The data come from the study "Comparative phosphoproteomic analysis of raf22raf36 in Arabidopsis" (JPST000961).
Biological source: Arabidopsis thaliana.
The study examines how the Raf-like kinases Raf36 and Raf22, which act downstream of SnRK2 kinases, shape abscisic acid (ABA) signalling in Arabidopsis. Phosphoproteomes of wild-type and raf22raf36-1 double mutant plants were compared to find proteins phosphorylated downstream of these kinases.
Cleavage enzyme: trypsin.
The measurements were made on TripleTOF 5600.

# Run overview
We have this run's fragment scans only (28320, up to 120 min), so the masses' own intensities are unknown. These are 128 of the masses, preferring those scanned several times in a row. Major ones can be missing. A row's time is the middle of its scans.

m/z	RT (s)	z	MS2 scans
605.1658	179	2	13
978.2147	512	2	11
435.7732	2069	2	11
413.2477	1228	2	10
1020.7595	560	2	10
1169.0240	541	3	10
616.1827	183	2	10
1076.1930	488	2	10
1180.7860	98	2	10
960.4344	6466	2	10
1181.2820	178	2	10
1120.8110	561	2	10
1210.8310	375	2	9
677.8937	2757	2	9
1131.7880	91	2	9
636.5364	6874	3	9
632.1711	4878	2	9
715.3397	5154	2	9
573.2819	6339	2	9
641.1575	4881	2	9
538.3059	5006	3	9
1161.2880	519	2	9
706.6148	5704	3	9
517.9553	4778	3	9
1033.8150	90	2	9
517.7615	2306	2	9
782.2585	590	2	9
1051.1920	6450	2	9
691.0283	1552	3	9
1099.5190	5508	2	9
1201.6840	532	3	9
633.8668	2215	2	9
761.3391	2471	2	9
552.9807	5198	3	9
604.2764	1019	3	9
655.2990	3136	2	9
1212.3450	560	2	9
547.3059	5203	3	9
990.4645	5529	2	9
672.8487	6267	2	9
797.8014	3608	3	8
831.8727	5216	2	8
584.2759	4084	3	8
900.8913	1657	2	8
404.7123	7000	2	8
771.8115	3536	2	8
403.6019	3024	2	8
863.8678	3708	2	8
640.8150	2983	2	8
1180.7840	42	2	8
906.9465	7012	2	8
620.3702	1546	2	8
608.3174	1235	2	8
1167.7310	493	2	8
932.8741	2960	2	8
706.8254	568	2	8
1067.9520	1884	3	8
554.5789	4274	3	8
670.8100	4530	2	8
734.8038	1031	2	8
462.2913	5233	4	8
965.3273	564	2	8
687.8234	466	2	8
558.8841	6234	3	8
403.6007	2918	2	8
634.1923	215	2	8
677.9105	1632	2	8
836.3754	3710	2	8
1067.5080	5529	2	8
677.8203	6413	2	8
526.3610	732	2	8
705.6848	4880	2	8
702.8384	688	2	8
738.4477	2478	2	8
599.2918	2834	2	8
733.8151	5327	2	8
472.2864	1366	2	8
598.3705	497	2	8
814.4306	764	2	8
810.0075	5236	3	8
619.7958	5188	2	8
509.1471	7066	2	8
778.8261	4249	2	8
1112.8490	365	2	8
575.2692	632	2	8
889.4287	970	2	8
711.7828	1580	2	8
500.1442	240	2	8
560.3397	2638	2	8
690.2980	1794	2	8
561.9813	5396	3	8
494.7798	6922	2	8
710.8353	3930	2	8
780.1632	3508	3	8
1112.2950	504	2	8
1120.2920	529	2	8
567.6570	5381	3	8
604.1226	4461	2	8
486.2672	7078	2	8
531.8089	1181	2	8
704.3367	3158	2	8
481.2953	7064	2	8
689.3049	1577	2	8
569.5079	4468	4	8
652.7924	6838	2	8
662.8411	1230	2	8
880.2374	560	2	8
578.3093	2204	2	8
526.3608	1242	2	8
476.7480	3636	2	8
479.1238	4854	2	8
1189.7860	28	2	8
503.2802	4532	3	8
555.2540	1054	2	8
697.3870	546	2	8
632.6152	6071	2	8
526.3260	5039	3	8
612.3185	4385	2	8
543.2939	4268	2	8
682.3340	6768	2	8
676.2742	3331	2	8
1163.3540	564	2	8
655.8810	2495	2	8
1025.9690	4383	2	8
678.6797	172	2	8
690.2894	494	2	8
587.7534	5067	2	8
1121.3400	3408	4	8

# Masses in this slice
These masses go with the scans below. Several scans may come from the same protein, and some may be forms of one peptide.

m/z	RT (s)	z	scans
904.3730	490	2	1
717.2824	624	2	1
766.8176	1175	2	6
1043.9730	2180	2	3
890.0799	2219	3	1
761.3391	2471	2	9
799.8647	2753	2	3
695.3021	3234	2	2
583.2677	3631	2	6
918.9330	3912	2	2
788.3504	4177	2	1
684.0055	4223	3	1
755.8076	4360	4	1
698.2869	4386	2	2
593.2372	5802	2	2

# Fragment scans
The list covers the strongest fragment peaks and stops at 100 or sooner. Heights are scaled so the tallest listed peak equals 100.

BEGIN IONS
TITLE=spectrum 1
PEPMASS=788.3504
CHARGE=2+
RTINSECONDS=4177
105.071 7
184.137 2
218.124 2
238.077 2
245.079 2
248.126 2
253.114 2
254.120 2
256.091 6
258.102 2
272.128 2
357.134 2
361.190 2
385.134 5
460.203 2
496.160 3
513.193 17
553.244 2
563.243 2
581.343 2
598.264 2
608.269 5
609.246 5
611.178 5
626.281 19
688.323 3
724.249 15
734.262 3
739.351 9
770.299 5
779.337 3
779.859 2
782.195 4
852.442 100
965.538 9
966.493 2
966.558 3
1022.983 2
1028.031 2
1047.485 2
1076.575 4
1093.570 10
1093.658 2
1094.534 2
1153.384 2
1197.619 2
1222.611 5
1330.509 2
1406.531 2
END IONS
Identified fragments: y8 = 852.442; b6-H3PO4 = 626.281; b5-H3PO4 = 513.193; b6 = 724.249; y10 = 1093.570; prec-H3PO4²⁺ = 739.351; y9 = 965.538; b3-H3PO4 = 256.091; b4-H3PO4 = 385.134; b5 = 611.178; y11 = 1222.611; y10-NH3 = 1076.575; prec-H2O²⁺ = 779.337; PSSTS internal = 460.203; b12 = 1330.509
Candidate: S[Phospho]ADEQIPSSTSFVK
Confidence: 0.90
Protein: Phosphatidylinositol 4-kinase gamma 5 (PI4KG5, Q9C671)

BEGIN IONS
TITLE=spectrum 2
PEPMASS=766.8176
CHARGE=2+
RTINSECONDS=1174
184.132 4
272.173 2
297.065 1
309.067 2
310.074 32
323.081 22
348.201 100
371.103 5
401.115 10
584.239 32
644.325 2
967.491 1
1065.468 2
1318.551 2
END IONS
Identified fragments: y6 = 644.325
Candidate: SQNGFTSS[Phospho]PADDVK
Confidence: 0.35
Next best: SQNGFTS[Phospho]SPADDVK, probability 0.10; S[Phospho]QNGFTSSPADDVK, probability 0.10; SQNGFT[Phospho]SSPADDVK, probability 0.05
The fragments leave the site open.
Protein: Chromatin remodeling protein EBS (EBS, F4JL28), if the peptide is right

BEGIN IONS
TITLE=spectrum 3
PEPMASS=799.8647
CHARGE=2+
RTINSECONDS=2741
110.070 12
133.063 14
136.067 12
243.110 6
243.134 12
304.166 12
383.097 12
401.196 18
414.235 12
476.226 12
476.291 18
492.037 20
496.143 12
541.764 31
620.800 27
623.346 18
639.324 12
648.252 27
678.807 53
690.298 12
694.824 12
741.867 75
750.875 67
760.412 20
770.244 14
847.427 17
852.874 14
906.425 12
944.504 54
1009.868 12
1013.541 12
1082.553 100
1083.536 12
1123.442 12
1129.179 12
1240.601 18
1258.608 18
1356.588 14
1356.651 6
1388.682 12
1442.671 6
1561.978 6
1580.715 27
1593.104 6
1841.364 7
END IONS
Identified fragments: prec-H3PO4²⁺ = 750.875; y8 = 944.504; y12²⁺ = 678.807; y6 = 760.412; b4 = 401.196; y4 = 476.291; y5 = 623.346; y12-H3PO4 = 1258.608; y7 = 847.427; y12 = 1356.588; imm H = 110.070; b2 = 243.134; b10 = 1123.442
Candidate: LEGTSS[Phospho]PSHFTSLR
Confidence: 0.65
Next best: LEGTS[Phospho]SPSHFTSLR, probability 0.25; LEGT[Phospho]SSPSHFTSLR, probability 0.10
The fragments leave the site open.
Protein: Autophagy-related protein 18b (ATG18B, Q8H1Q8)

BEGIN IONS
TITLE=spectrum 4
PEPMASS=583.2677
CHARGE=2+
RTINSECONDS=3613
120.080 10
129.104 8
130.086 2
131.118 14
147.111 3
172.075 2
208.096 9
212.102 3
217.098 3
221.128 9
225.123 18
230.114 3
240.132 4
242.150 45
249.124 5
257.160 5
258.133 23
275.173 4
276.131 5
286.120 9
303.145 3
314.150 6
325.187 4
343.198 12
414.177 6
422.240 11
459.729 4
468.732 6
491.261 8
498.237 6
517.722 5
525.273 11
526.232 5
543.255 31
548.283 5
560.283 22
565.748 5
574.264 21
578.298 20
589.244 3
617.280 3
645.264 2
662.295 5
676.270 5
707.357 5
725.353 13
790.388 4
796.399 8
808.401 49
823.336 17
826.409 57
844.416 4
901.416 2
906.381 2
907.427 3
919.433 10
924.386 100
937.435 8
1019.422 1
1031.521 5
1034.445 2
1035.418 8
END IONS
Identified fragments: y7 = 924.386; y7-H3PO4 = 826.409; b2 = 242.150; prec-H2O²⁺ = 574.264; y5-H3PO4 = 578.298; b2-NH3 = 225.123; y6 = 823.336; b3 = 343.198; y3 = 422.240; imm F = 120.080; y4-H2O²⁺ = 286.120; TF-CO internal = 221.128; y4-H3PO4 = 491.261; y8-NH3 = 1035.418; y1-H2O = 129.104; TF internal = 249.124; y5 = 676.270; y2-H2O = 257.160; y8-H2O²⁺ = 517.722; y2 = 275.173; b3-H2O = 325.187; y1 = 147.111; QT internal = 230.114; y4 = 589.244; QT-H2O internal = 212.102; y7-H2O = 906.381; y1-NH3 = 130.086; y8-H2O = 1034.445; b8 = 1019.422
Candidate: LQTFSS[Phospho]FQK
Confidence: 0.95
Protein: BEACH domain-containing protein C2 (BCHC2, F4IG73) (or a close relative)

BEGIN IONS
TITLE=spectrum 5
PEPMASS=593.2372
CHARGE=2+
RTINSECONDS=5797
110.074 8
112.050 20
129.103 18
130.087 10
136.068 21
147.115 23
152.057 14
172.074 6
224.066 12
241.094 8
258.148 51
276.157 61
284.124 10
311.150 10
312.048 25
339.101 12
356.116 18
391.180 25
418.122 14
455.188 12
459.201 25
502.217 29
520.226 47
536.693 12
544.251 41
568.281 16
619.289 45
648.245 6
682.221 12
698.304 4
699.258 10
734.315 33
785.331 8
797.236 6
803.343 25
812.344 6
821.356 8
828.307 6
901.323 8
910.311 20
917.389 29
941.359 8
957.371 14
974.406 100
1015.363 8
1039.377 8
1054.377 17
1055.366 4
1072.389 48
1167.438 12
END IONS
Identified fragments: y9-H3PO4 = 974.406; y2 = 276.157; y2-H2O = 258.148; y9 = 1072.389; y4 = 520.226; y5 = 619.289; prec-H3PO4²⁺ = 544.251; y6 = 734.315; y4-H2O = 502.217; y8-H3PO4 = 917.389; y8-H3PO4²⁺ = 459.201; y3 = 391.180; y7-H3PO4 = 803.343; y1 = 147.115; b8 = 910.311; y1-H2O = 129.103; y9-H2O = 1054.377; b6-H3PO4 = 568.281; y9²⁺ = 536.693; y1-NH3 = 130.087; y7 = 901.323; y8 = 1015.363; b9 = 1039.377; GN internal = 172.074; b6-H2O = 648.245; b8-H3PO4 = 812.344; y9-NH3 = 1055.366
Candidate: IGNS[Phospho]DVEDEK
Confidence: 0.99
Protein: BSD domain-containing protein (At1g26300, A0A5S9W0M2)

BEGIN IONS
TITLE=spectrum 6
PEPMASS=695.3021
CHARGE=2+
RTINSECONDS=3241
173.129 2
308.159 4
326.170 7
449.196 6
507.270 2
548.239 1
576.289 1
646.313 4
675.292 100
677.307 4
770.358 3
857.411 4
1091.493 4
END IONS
Identified fragments: y10-H3PO4 = 1091.493; y8-H3PO4 = 857.411; prec-H3PO4²⁺ = 646.313; y7-H3PO4 = 770.358; a2 = 173.129; y4 = 507.270; y5-H3PO4 = 576.289
Candidate: SLSFSGHS[Phospho]FQGR
Confidence: 0.85
Next best: SLSFS[Phospho]GHSFQGR, probability 0.05
The fragments leave the site open.
Protein: CBS domain-containing protein CBSCBSPB4 (CBSCBSPB4, Q0WLC7)

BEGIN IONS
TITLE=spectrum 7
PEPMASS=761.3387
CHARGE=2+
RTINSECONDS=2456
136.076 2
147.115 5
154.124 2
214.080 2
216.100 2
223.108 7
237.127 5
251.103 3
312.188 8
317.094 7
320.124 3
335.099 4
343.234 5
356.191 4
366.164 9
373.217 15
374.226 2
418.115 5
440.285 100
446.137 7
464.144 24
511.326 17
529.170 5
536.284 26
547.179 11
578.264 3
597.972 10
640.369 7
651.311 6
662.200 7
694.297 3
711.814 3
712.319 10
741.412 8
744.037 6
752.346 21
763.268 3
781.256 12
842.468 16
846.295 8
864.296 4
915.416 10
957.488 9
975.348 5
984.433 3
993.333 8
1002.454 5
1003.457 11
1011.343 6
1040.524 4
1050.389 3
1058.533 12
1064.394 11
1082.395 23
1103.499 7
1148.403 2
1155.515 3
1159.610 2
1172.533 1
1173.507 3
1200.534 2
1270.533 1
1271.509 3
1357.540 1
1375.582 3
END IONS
Identified fragments: y4 = 440.285; b9 = 1082.395; prec-H2O²⁺ = 752.346; y5 = 511.326; b9-H2O = 1064.394; b8-H2O = 993.333; b8 = 1011.343; y1 = 147.115; b9-H3PO4 = 984.433; b12 = 1375.582; imm Y = 136.076; b12-H2O = 1357.540
Candidate: AFSDM[Oxidation]S[Phospho]LYAVPPK
Confidence: 0.40
Next best: AFS[Phospho]DM[Oxidation]SLYAVPPK, probability 0.20; AFSDM[Oxidation]SLY[Phospho]AVPPK, probability 0.10; AFS[Phospho]DM[Oxidation]SLYAPVPK, probability 0.05
Protein: Regulator of chromosome condensation (RCC1) family with FYVE zinc finger domain-containing protein (At5g19420, F4K148), if the peptide is right

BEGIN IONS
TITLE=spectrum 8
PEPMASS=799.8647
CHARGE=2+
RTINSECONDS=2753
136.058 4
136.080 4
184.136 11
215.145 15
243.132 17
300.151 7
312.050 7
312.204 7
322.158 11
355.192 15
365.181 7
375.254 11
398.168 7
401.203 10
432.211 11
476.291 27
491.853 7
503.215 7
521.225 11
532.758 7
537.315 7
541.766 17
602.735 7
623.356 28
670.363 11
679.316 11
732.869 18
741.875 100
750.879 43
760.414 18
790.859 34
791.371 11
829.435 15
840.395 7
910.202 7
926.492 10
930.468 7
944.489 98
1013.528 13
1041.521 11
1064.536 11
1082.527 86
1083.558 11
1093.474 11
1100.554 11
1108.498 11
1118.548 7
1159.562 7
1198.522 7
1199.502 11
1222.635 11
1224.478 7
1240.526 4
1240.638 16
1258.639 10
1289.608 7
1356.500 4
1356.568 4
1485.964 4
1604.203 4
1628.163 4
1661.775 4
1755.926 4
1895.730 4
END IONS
Identified fragments: y8 = 944.489; prec-H3PO4²⁺ = 750.879; prec-H2O²⁺ = 790.859; y5 = 623.356; y4 = 476.291; y6 = 760.414; b2 = 243.132; y7-H2O = 829.435; y9-H3PO4 = 1013.528; y10-H3PO4 = 1100.554; y9-H2O = 1093.474; b4 = 401.203; y8-H2O = 926.492; y12-H3PO4 = 1258.639; b3 = 300.151; y10 = 1198.522; b11 = 1224.478; y12 = 1356.568
Candidate: LEGTSS[Phospho]PSHFTSLR
Confidence: 0.98
Protein: Autophagy-related protein 18b (ATG18B, Q8H1Q8)

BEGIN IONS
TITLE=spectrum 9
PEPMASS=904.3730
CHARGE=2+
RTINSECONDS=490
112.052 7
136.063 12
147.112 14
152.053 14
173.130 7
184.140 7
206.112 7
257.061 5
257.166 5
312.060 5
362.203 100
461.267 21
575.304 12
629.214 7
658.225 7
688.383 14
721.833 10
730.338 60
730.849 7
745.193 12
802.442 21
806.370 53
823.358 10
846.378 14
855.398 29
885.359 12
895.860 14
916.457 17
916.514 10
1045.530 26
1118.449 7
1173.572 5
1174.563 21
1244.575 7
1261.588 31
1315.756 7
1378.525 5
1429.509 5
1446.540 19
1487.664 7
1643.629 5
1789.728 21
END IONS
Identified fragments: y3 = 362.203; y13-H3PO4²⁺ = 730.338; y11 = 1261.588; prec-H3PO4²⁺ = 855.398; y9 = 1045.530; y4 = 461.267; y7 = 802.442; y10 = 1174.563; b12 = 1446.540; y1 = 147.112; y6 = 688.383; prec-NH3²⁺ = 895.860; y5 = 575.304; b6-H2O = 745.193; y11-NH3 = 1244.575; b12-NH3 = 1429.509; b14-H2O = 1643.629
Candidate: YSS[Phospho]ESEENNLNVSQK
Confidence: 0.45
Next best: YS[Phospho]SESEENNLNVSQK, probability 0.35; Y[Phospho]SSESEENNLNVSQK, probability 0.20
The fragments leave the site open.
Protein: Auxin transport protein BIG (BIG, Q9SRU2)

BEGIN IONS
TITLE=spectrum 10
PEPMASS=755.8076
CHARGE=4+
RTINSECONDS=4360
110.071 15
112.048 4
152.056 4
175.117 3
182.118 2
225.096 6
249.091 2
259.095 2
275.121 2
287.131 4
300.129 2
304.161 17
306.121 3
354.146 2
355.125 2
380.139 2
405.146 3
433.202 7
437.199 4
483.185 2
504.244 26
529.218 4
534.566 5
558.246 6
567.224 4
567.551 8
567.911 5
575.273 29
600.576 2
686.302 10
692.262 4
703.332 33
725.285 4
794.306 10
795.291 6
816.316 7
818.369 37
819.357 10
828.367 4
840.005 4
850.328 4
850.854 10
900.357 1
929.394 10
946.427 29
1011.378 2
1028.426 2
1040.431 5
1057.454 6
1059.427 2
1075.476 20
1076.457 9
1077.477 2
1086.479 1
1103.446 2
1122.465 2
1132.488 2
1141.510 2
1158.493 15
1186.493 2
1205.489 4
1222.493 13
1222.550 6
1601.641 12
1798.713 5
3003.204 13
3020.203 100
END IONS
Identified fragments: prec = 3020.203; y7 = 818.369; y6 = 703.332; y8 = 946.427; y5 = 575.273; y4 = 504.244; y9 = 1075.476; y2 = 304.161; imm H = 110.071; y10 = 1222.493; b14-H3PO4 = 1601.641; b15-H3PO4²⁺ = 850.854; y6-NH3 = 686.302; b7-H3PO4 = 794.306; y8-NH3 = 929.394; y3 = 433.202; y9-H2O = 1057.454; b2 = 225.096; y5-NH3 = 558.246; b15 = 1798.713; b14³⁺ = 567.224; b17³⁺ = 692.262; b6 = 725.285; b14²⁺ = 850.328; y10-NH3 = 1205.489; y2-NH3 = 287.131; y1 = 175.117; M[Oxidation]EQ internal = 405.146; b3 = 354.146; b4 = 483.185; b9-H3PO4 = 1028.426; EE internal = 259.095; ANN internal = 300.129
Candidate: HSEENQS[Phospho]PHHHANNVM[Oxidation]EQDQAAEER
Confidence: 0.99
Protein: AT-rich interactive domain-containing protein 3 (ARID3, Q940Y3)

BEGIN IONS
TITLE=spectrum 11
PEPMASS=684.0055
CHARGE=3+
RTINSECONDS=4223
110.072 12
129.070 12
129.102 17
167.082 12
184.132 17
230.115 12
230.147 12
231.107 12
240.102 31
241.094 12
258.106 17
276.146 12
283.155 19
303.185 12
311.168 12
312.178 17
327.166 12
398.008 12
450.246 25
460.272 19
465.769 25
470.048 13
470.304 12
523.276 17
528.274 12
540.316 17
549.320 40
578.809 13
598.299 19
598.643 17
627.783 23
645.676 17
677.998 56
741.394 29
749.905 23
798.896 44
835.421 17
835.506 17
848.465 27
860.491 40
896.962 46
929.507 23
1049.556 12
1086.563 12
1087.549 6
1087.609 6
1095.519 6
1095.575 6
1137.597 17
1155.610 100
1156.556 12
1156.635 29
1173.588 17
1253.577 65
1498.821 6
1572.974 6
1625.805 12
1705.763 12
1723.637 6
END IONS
Identified fragments: y10-H3PO4 = 1155.610; y10 = 1253.577; prec-H2O³⁺ = 677.998; y15²⁺ = 896.962; y13²⁺ = 798.896; y4 = 549.320; y7 = 860.491; b2-H2O = 240.102; y3 = 450.246; y13-H3PO4²⁺ = 749.905; y8-H3PO4 = 929.507; b2 = 258.106; PVNTK internal = 540.316; a2 = 230.115; a3 = 327.166; y9 = 1156.556; y13-H3PO4 = 1498.821
Candidate: QEPVNTKPES[Phospho]PTLVFQR
Confidence: 0.99
Protein: Transcription factor TCP10 (TCP10, O82277)

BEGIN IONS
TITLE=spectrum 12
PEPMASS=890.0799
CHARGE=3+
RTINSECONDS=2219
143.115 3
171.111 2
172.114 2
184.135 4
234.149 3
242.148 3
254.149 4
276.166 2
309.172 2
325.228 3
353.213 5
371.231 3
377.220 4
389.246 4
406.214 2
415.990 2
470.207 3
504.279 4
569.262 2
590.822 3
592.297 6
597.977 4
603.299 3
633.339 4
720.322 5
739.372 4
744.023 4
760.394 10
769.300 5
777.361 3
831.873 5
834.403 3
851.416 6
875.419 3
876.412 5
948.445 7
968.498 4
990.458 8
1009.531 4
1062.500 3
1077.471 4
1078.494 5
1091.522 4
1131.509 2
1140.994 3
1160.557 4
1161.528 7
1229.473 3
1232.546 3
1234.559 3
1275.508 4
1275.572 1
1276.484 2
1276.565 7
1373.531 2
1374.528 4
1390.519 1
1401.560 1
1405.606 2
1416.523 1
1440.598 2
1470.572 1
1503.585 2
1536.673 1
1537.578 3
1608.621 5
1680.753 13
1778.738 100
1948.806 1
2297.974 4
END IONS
Identified fragments: y12 = 948.445; y6 = 592.297; b4-H2O = 353.213; b3-H2O = 254.149; y29 = 2297.974; y15 = 1229.473; b4 = 371.231; y10 = 834.403; y9 = 777.361; y2 = 234.149; y14 = 1062.500; y29-NH3²⁺ = 1140.994; y16-H3PO4 = 1232.546; y15-H3PO4 = 1131.509; y17 = 1401.560; y18-H2O = 1470.572
Candidate: LASVPSGGGGGVAVASATS[Phospho]GGGGGGGASAAESK
Confidence: 0.80
Next best: LASVPSGGGGGVAVASAT[Phospho]SGGGGGGGASAAESK, probability 0.05
The fragments leave the site open.
Protein: Large ribosomal subunit protein P2y (RPP2B, Q9SLF7)

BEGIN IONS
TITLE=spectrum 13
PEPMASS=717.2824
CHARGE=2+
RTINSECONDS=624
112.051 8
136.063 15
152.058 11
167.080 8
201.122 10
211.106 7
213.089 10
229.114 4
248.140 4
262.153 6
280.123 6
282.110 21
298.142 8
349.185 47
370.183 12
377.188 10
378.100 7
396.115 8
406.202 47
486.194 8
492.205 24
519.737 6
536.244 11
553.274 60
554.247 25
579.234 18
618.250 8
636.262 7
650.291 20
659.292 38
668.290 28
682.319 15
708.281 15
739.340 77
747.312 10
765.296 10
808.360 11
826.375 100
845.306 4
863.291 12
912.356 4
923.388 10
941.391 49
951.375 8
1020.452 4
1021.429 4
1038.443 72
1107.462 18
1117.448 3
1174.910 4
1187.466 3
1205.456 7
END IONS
Identified fragments: y8 = 826.375; y7 = 739.340; y10 = 1038.443; y5 = 553.274; y9 = 941.391; y3 = 349.185; y4 = 406.202; prec-H3PO4²⁺ = 668.290; y11-H3PO4²⁺ = 554.247; y11-H3PO4 = 1107.462; y6 = 682.319; prec-H2O²⁺ = 708.281; b8-H2O = 863.291; y8-H2O = 808.360; y5-NH3 = 536.244; y9-H2O = 923.388; a2 = 201.122; PD internal = 213.089; b3-H3PO4 = 298.142; b3 = 396.115; y11 = 1205.456; b2-H2O = 211.106; b3-H2O = 378.100; y2 = 262.153; y10²⁺ = 519.737; b2 = 229.114; y10-H2O = 1020.452; y10-NH3 = 1021.429
Candidate: EVS[Phospho]PDSGEFGSSR
Confidence: 0.99
Protein: hypothetical protein (AT9943_LOCUS7823, A0A7G2EE86)

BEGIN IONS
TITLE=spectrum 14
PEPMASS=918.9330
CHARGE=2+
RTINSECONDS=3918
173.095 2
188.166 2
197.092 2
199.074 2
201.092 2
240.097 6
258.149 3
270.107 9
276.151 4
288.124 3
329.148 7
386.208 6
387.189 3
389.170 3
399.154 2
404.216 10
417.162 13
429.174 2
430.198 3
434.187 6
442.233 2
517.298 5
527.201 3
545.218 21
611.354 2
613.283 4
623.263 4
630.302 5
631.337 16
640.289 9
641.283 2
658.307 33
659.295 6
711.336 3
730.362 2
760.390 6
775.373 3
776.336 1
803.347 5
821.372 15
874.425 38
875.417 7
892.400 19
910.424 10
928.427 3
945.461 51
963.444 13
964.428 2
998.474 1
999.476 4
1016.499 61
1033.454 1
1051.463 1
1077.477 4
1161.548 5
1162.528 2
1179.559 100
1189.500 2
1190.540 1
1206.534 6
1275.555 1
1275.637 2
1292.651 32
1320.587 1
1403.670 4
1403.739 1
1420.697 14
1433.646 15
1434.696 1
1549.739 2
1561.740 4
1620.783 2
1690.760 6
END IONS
Identified fragments: y10 = 1179.559; y9 = 1016.499; y8 = 945.461; y7 = 874.425; b6 = 658.307; y11 = 1292.651; b5 = 545.218; b8 = 892.400; y5 = 631.337; b13 = 1433.646; b7 = 821.372; y12 = 1420.697; b9 = 963.444; b4 = 417.162; prec-NH3²⁺ = 910.424; y3 = 404.216; b6-H2O = 640.289; b3-H2O = 270.107; b11 = 1206.534; y6 = 760.390; b15 = 1690.760; y3-H2O = 386.208; y10-H2O = 1161.548; y4 = 517.298; b7-H2O = 803.347; y9-NH3 = 999.476; b14 = 1561.740; y12-NH3 = 1403.670; y2 = 276.151; b10 = 1077.477; b5-H2O = 527.201; y8-NH3 = 928.427; y13²⁺ = 775.373; b3 = 288.124; y2-H2O = 258.149; y3-NH3 = 387.189; b6-NH3 = 641.283; y10-NH3 = 1162.528; b4-H2O = 399.154; ANEN internal = 429.174; AEQI internal = 442.233; y11-NH3 = 1275.637; y13 = 1549.739; y14 = 1620.783; b2-H2O = 199.074; b11-NH3 = 1189.500; y9-H2O = 998.474; b12 = 1320.587
Candidate: DTAEQIYAANENLQEK
Confidence: 0.99
Protein: Acetyl-coenzyme A carboxylase carboxyl transferase subunit alpha, chloroplastic (CAC3, Q9LD43)

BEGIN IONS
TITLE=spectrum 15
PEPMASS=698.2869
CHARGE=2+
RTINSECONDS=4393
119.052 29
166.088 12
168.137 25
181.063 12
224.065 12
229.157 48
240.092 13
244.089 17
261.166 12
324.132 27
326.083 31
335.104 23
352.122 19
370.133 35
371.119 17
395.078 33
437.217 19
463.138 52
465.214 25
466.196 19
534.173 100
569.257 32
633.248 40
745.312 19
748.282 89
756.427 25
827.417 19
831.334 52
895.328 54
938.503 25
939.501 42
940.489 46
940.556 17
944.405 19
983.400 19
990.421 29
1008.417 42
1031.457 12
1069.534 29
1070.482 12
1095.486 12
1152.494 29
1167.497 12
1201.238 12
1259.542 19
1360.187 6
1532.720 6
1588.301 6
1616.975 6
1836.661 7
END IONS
Identified fragments: y4 = 534.173; y6 = 748.282; y7 = 895.328; y3 = 463.138; y7-CH4SO = 831.334; y8 = 1008.417; y5 = 633.248; b4-H2O = 370.133; y2 = 326.083; y8-H2O = 990.421; y10 = 1152.494; b7-H2O = 745.312; b2 = 244.089; b4-NH3 = 371.119; y9-CH4SO = 1031.457; b10 = 1070.482
Candidate: ENGSLFDVAHM[Oxidation]C[Carbamidomethyl]
Confidence: 0.99
Protein: Aminomethyltransferase, mitochondrial (GDCST, O65396)

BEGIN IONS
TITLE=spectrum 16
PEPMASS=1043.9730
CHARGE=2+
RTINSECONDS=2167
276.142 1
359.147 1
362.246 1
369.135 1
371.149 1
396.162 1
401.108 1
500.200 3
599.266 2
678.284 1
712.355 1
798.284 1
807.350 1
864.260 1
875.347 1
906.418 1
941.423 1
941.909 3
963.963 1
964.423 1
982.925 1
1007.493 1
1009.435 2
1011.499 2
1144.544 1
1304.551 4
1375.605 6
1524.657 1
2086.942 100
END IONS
Identified fragments: prec = 2086.942; y11 = 1375.605; y10 = 1304.551; b5 = 500.200; b6 = 599.266; y9 = 1144.544; b14 = 1524.657; b7 = 712.355; y6 = 807.350; y7 = 906.418
Candidate: [Acetyl]-AAEGEVIAC[Carbamidomethyl]HTVEDWTEK
Confidence: 0.90
Protein: Thioredoxin H3 (TRX3, Q42403)

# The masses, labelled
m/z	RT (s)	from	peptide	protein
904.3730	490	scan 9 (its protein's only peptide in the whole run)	YSS[Phospho]ESEENNLNVSQK (site uncertain)	BIG (rests on one peptide)
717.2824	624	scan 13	EVS[Phospho]PDSGEFGSSR	hypothetical protein (A0A7G2EE86)
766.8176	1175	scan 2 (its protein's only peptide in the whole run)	SQNGFTSS[Phospho]PADDVK (only a guess)	EBS, if the peptide is right (rests on one peptide)
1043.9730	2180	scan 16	[Acetyl]-AAEGEVIAC[Carbamidomethyl]HTVEDWTEK	TRX3
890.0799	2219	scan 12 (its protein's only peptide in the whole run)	LASVPSGGGGGVAVASATS[Phospho]GGGGGGGASAAESK (site uncertain)	RPP2B (rests on one peptide)
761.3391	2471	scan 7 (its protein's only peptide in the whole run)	AFSDM[Oxidation]S[Phospho]LYAVPPK (only a guess)	Regulator of chromosome condensation (RCC1) family with FYVE zinc finger domain-containing protein (F4K148), if the peptide is right (rests on one peptide)
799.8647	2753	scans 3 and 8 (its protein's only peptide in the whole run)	LEGTSS[Phospho]PSHFTSLR	ATG18B (rests on one peptide)
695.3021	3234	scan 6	SLSFSGHS[Phospho]FQGR (site uncertain)	CBSCBSPB4
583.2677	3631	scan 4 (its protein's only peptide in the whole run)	LQTFSS[Phospho]FQK	BCHC2 (or a close relative) (rests on one peptide)
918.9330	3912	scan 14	DTAEQIYAANENLQEK	CAC3
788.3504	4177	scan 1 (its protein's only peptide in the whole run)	S[Phospho]ADEQIPSSTSFVK	PI4KG5 (rests on one peptide)
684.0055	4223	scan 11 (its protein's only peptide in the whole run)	QEPVNTKPES[Phospho]PTLVFQR	TCP10 (rests on one peptide)
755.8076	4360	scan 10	HSEENQS[Phospho]PHHHANNVM[Oxidation]EQDQAAEER	ARID3
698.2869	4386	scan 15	ENGSLFDVAHM[Oxidation]C[Carbamidomethyl]	GDCST
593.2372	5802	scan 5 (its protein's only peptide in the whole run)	IGNS[Phospho]DVEDEK	BSD domain-containing protein (A0A5S9W0M2) (rests on one peptide)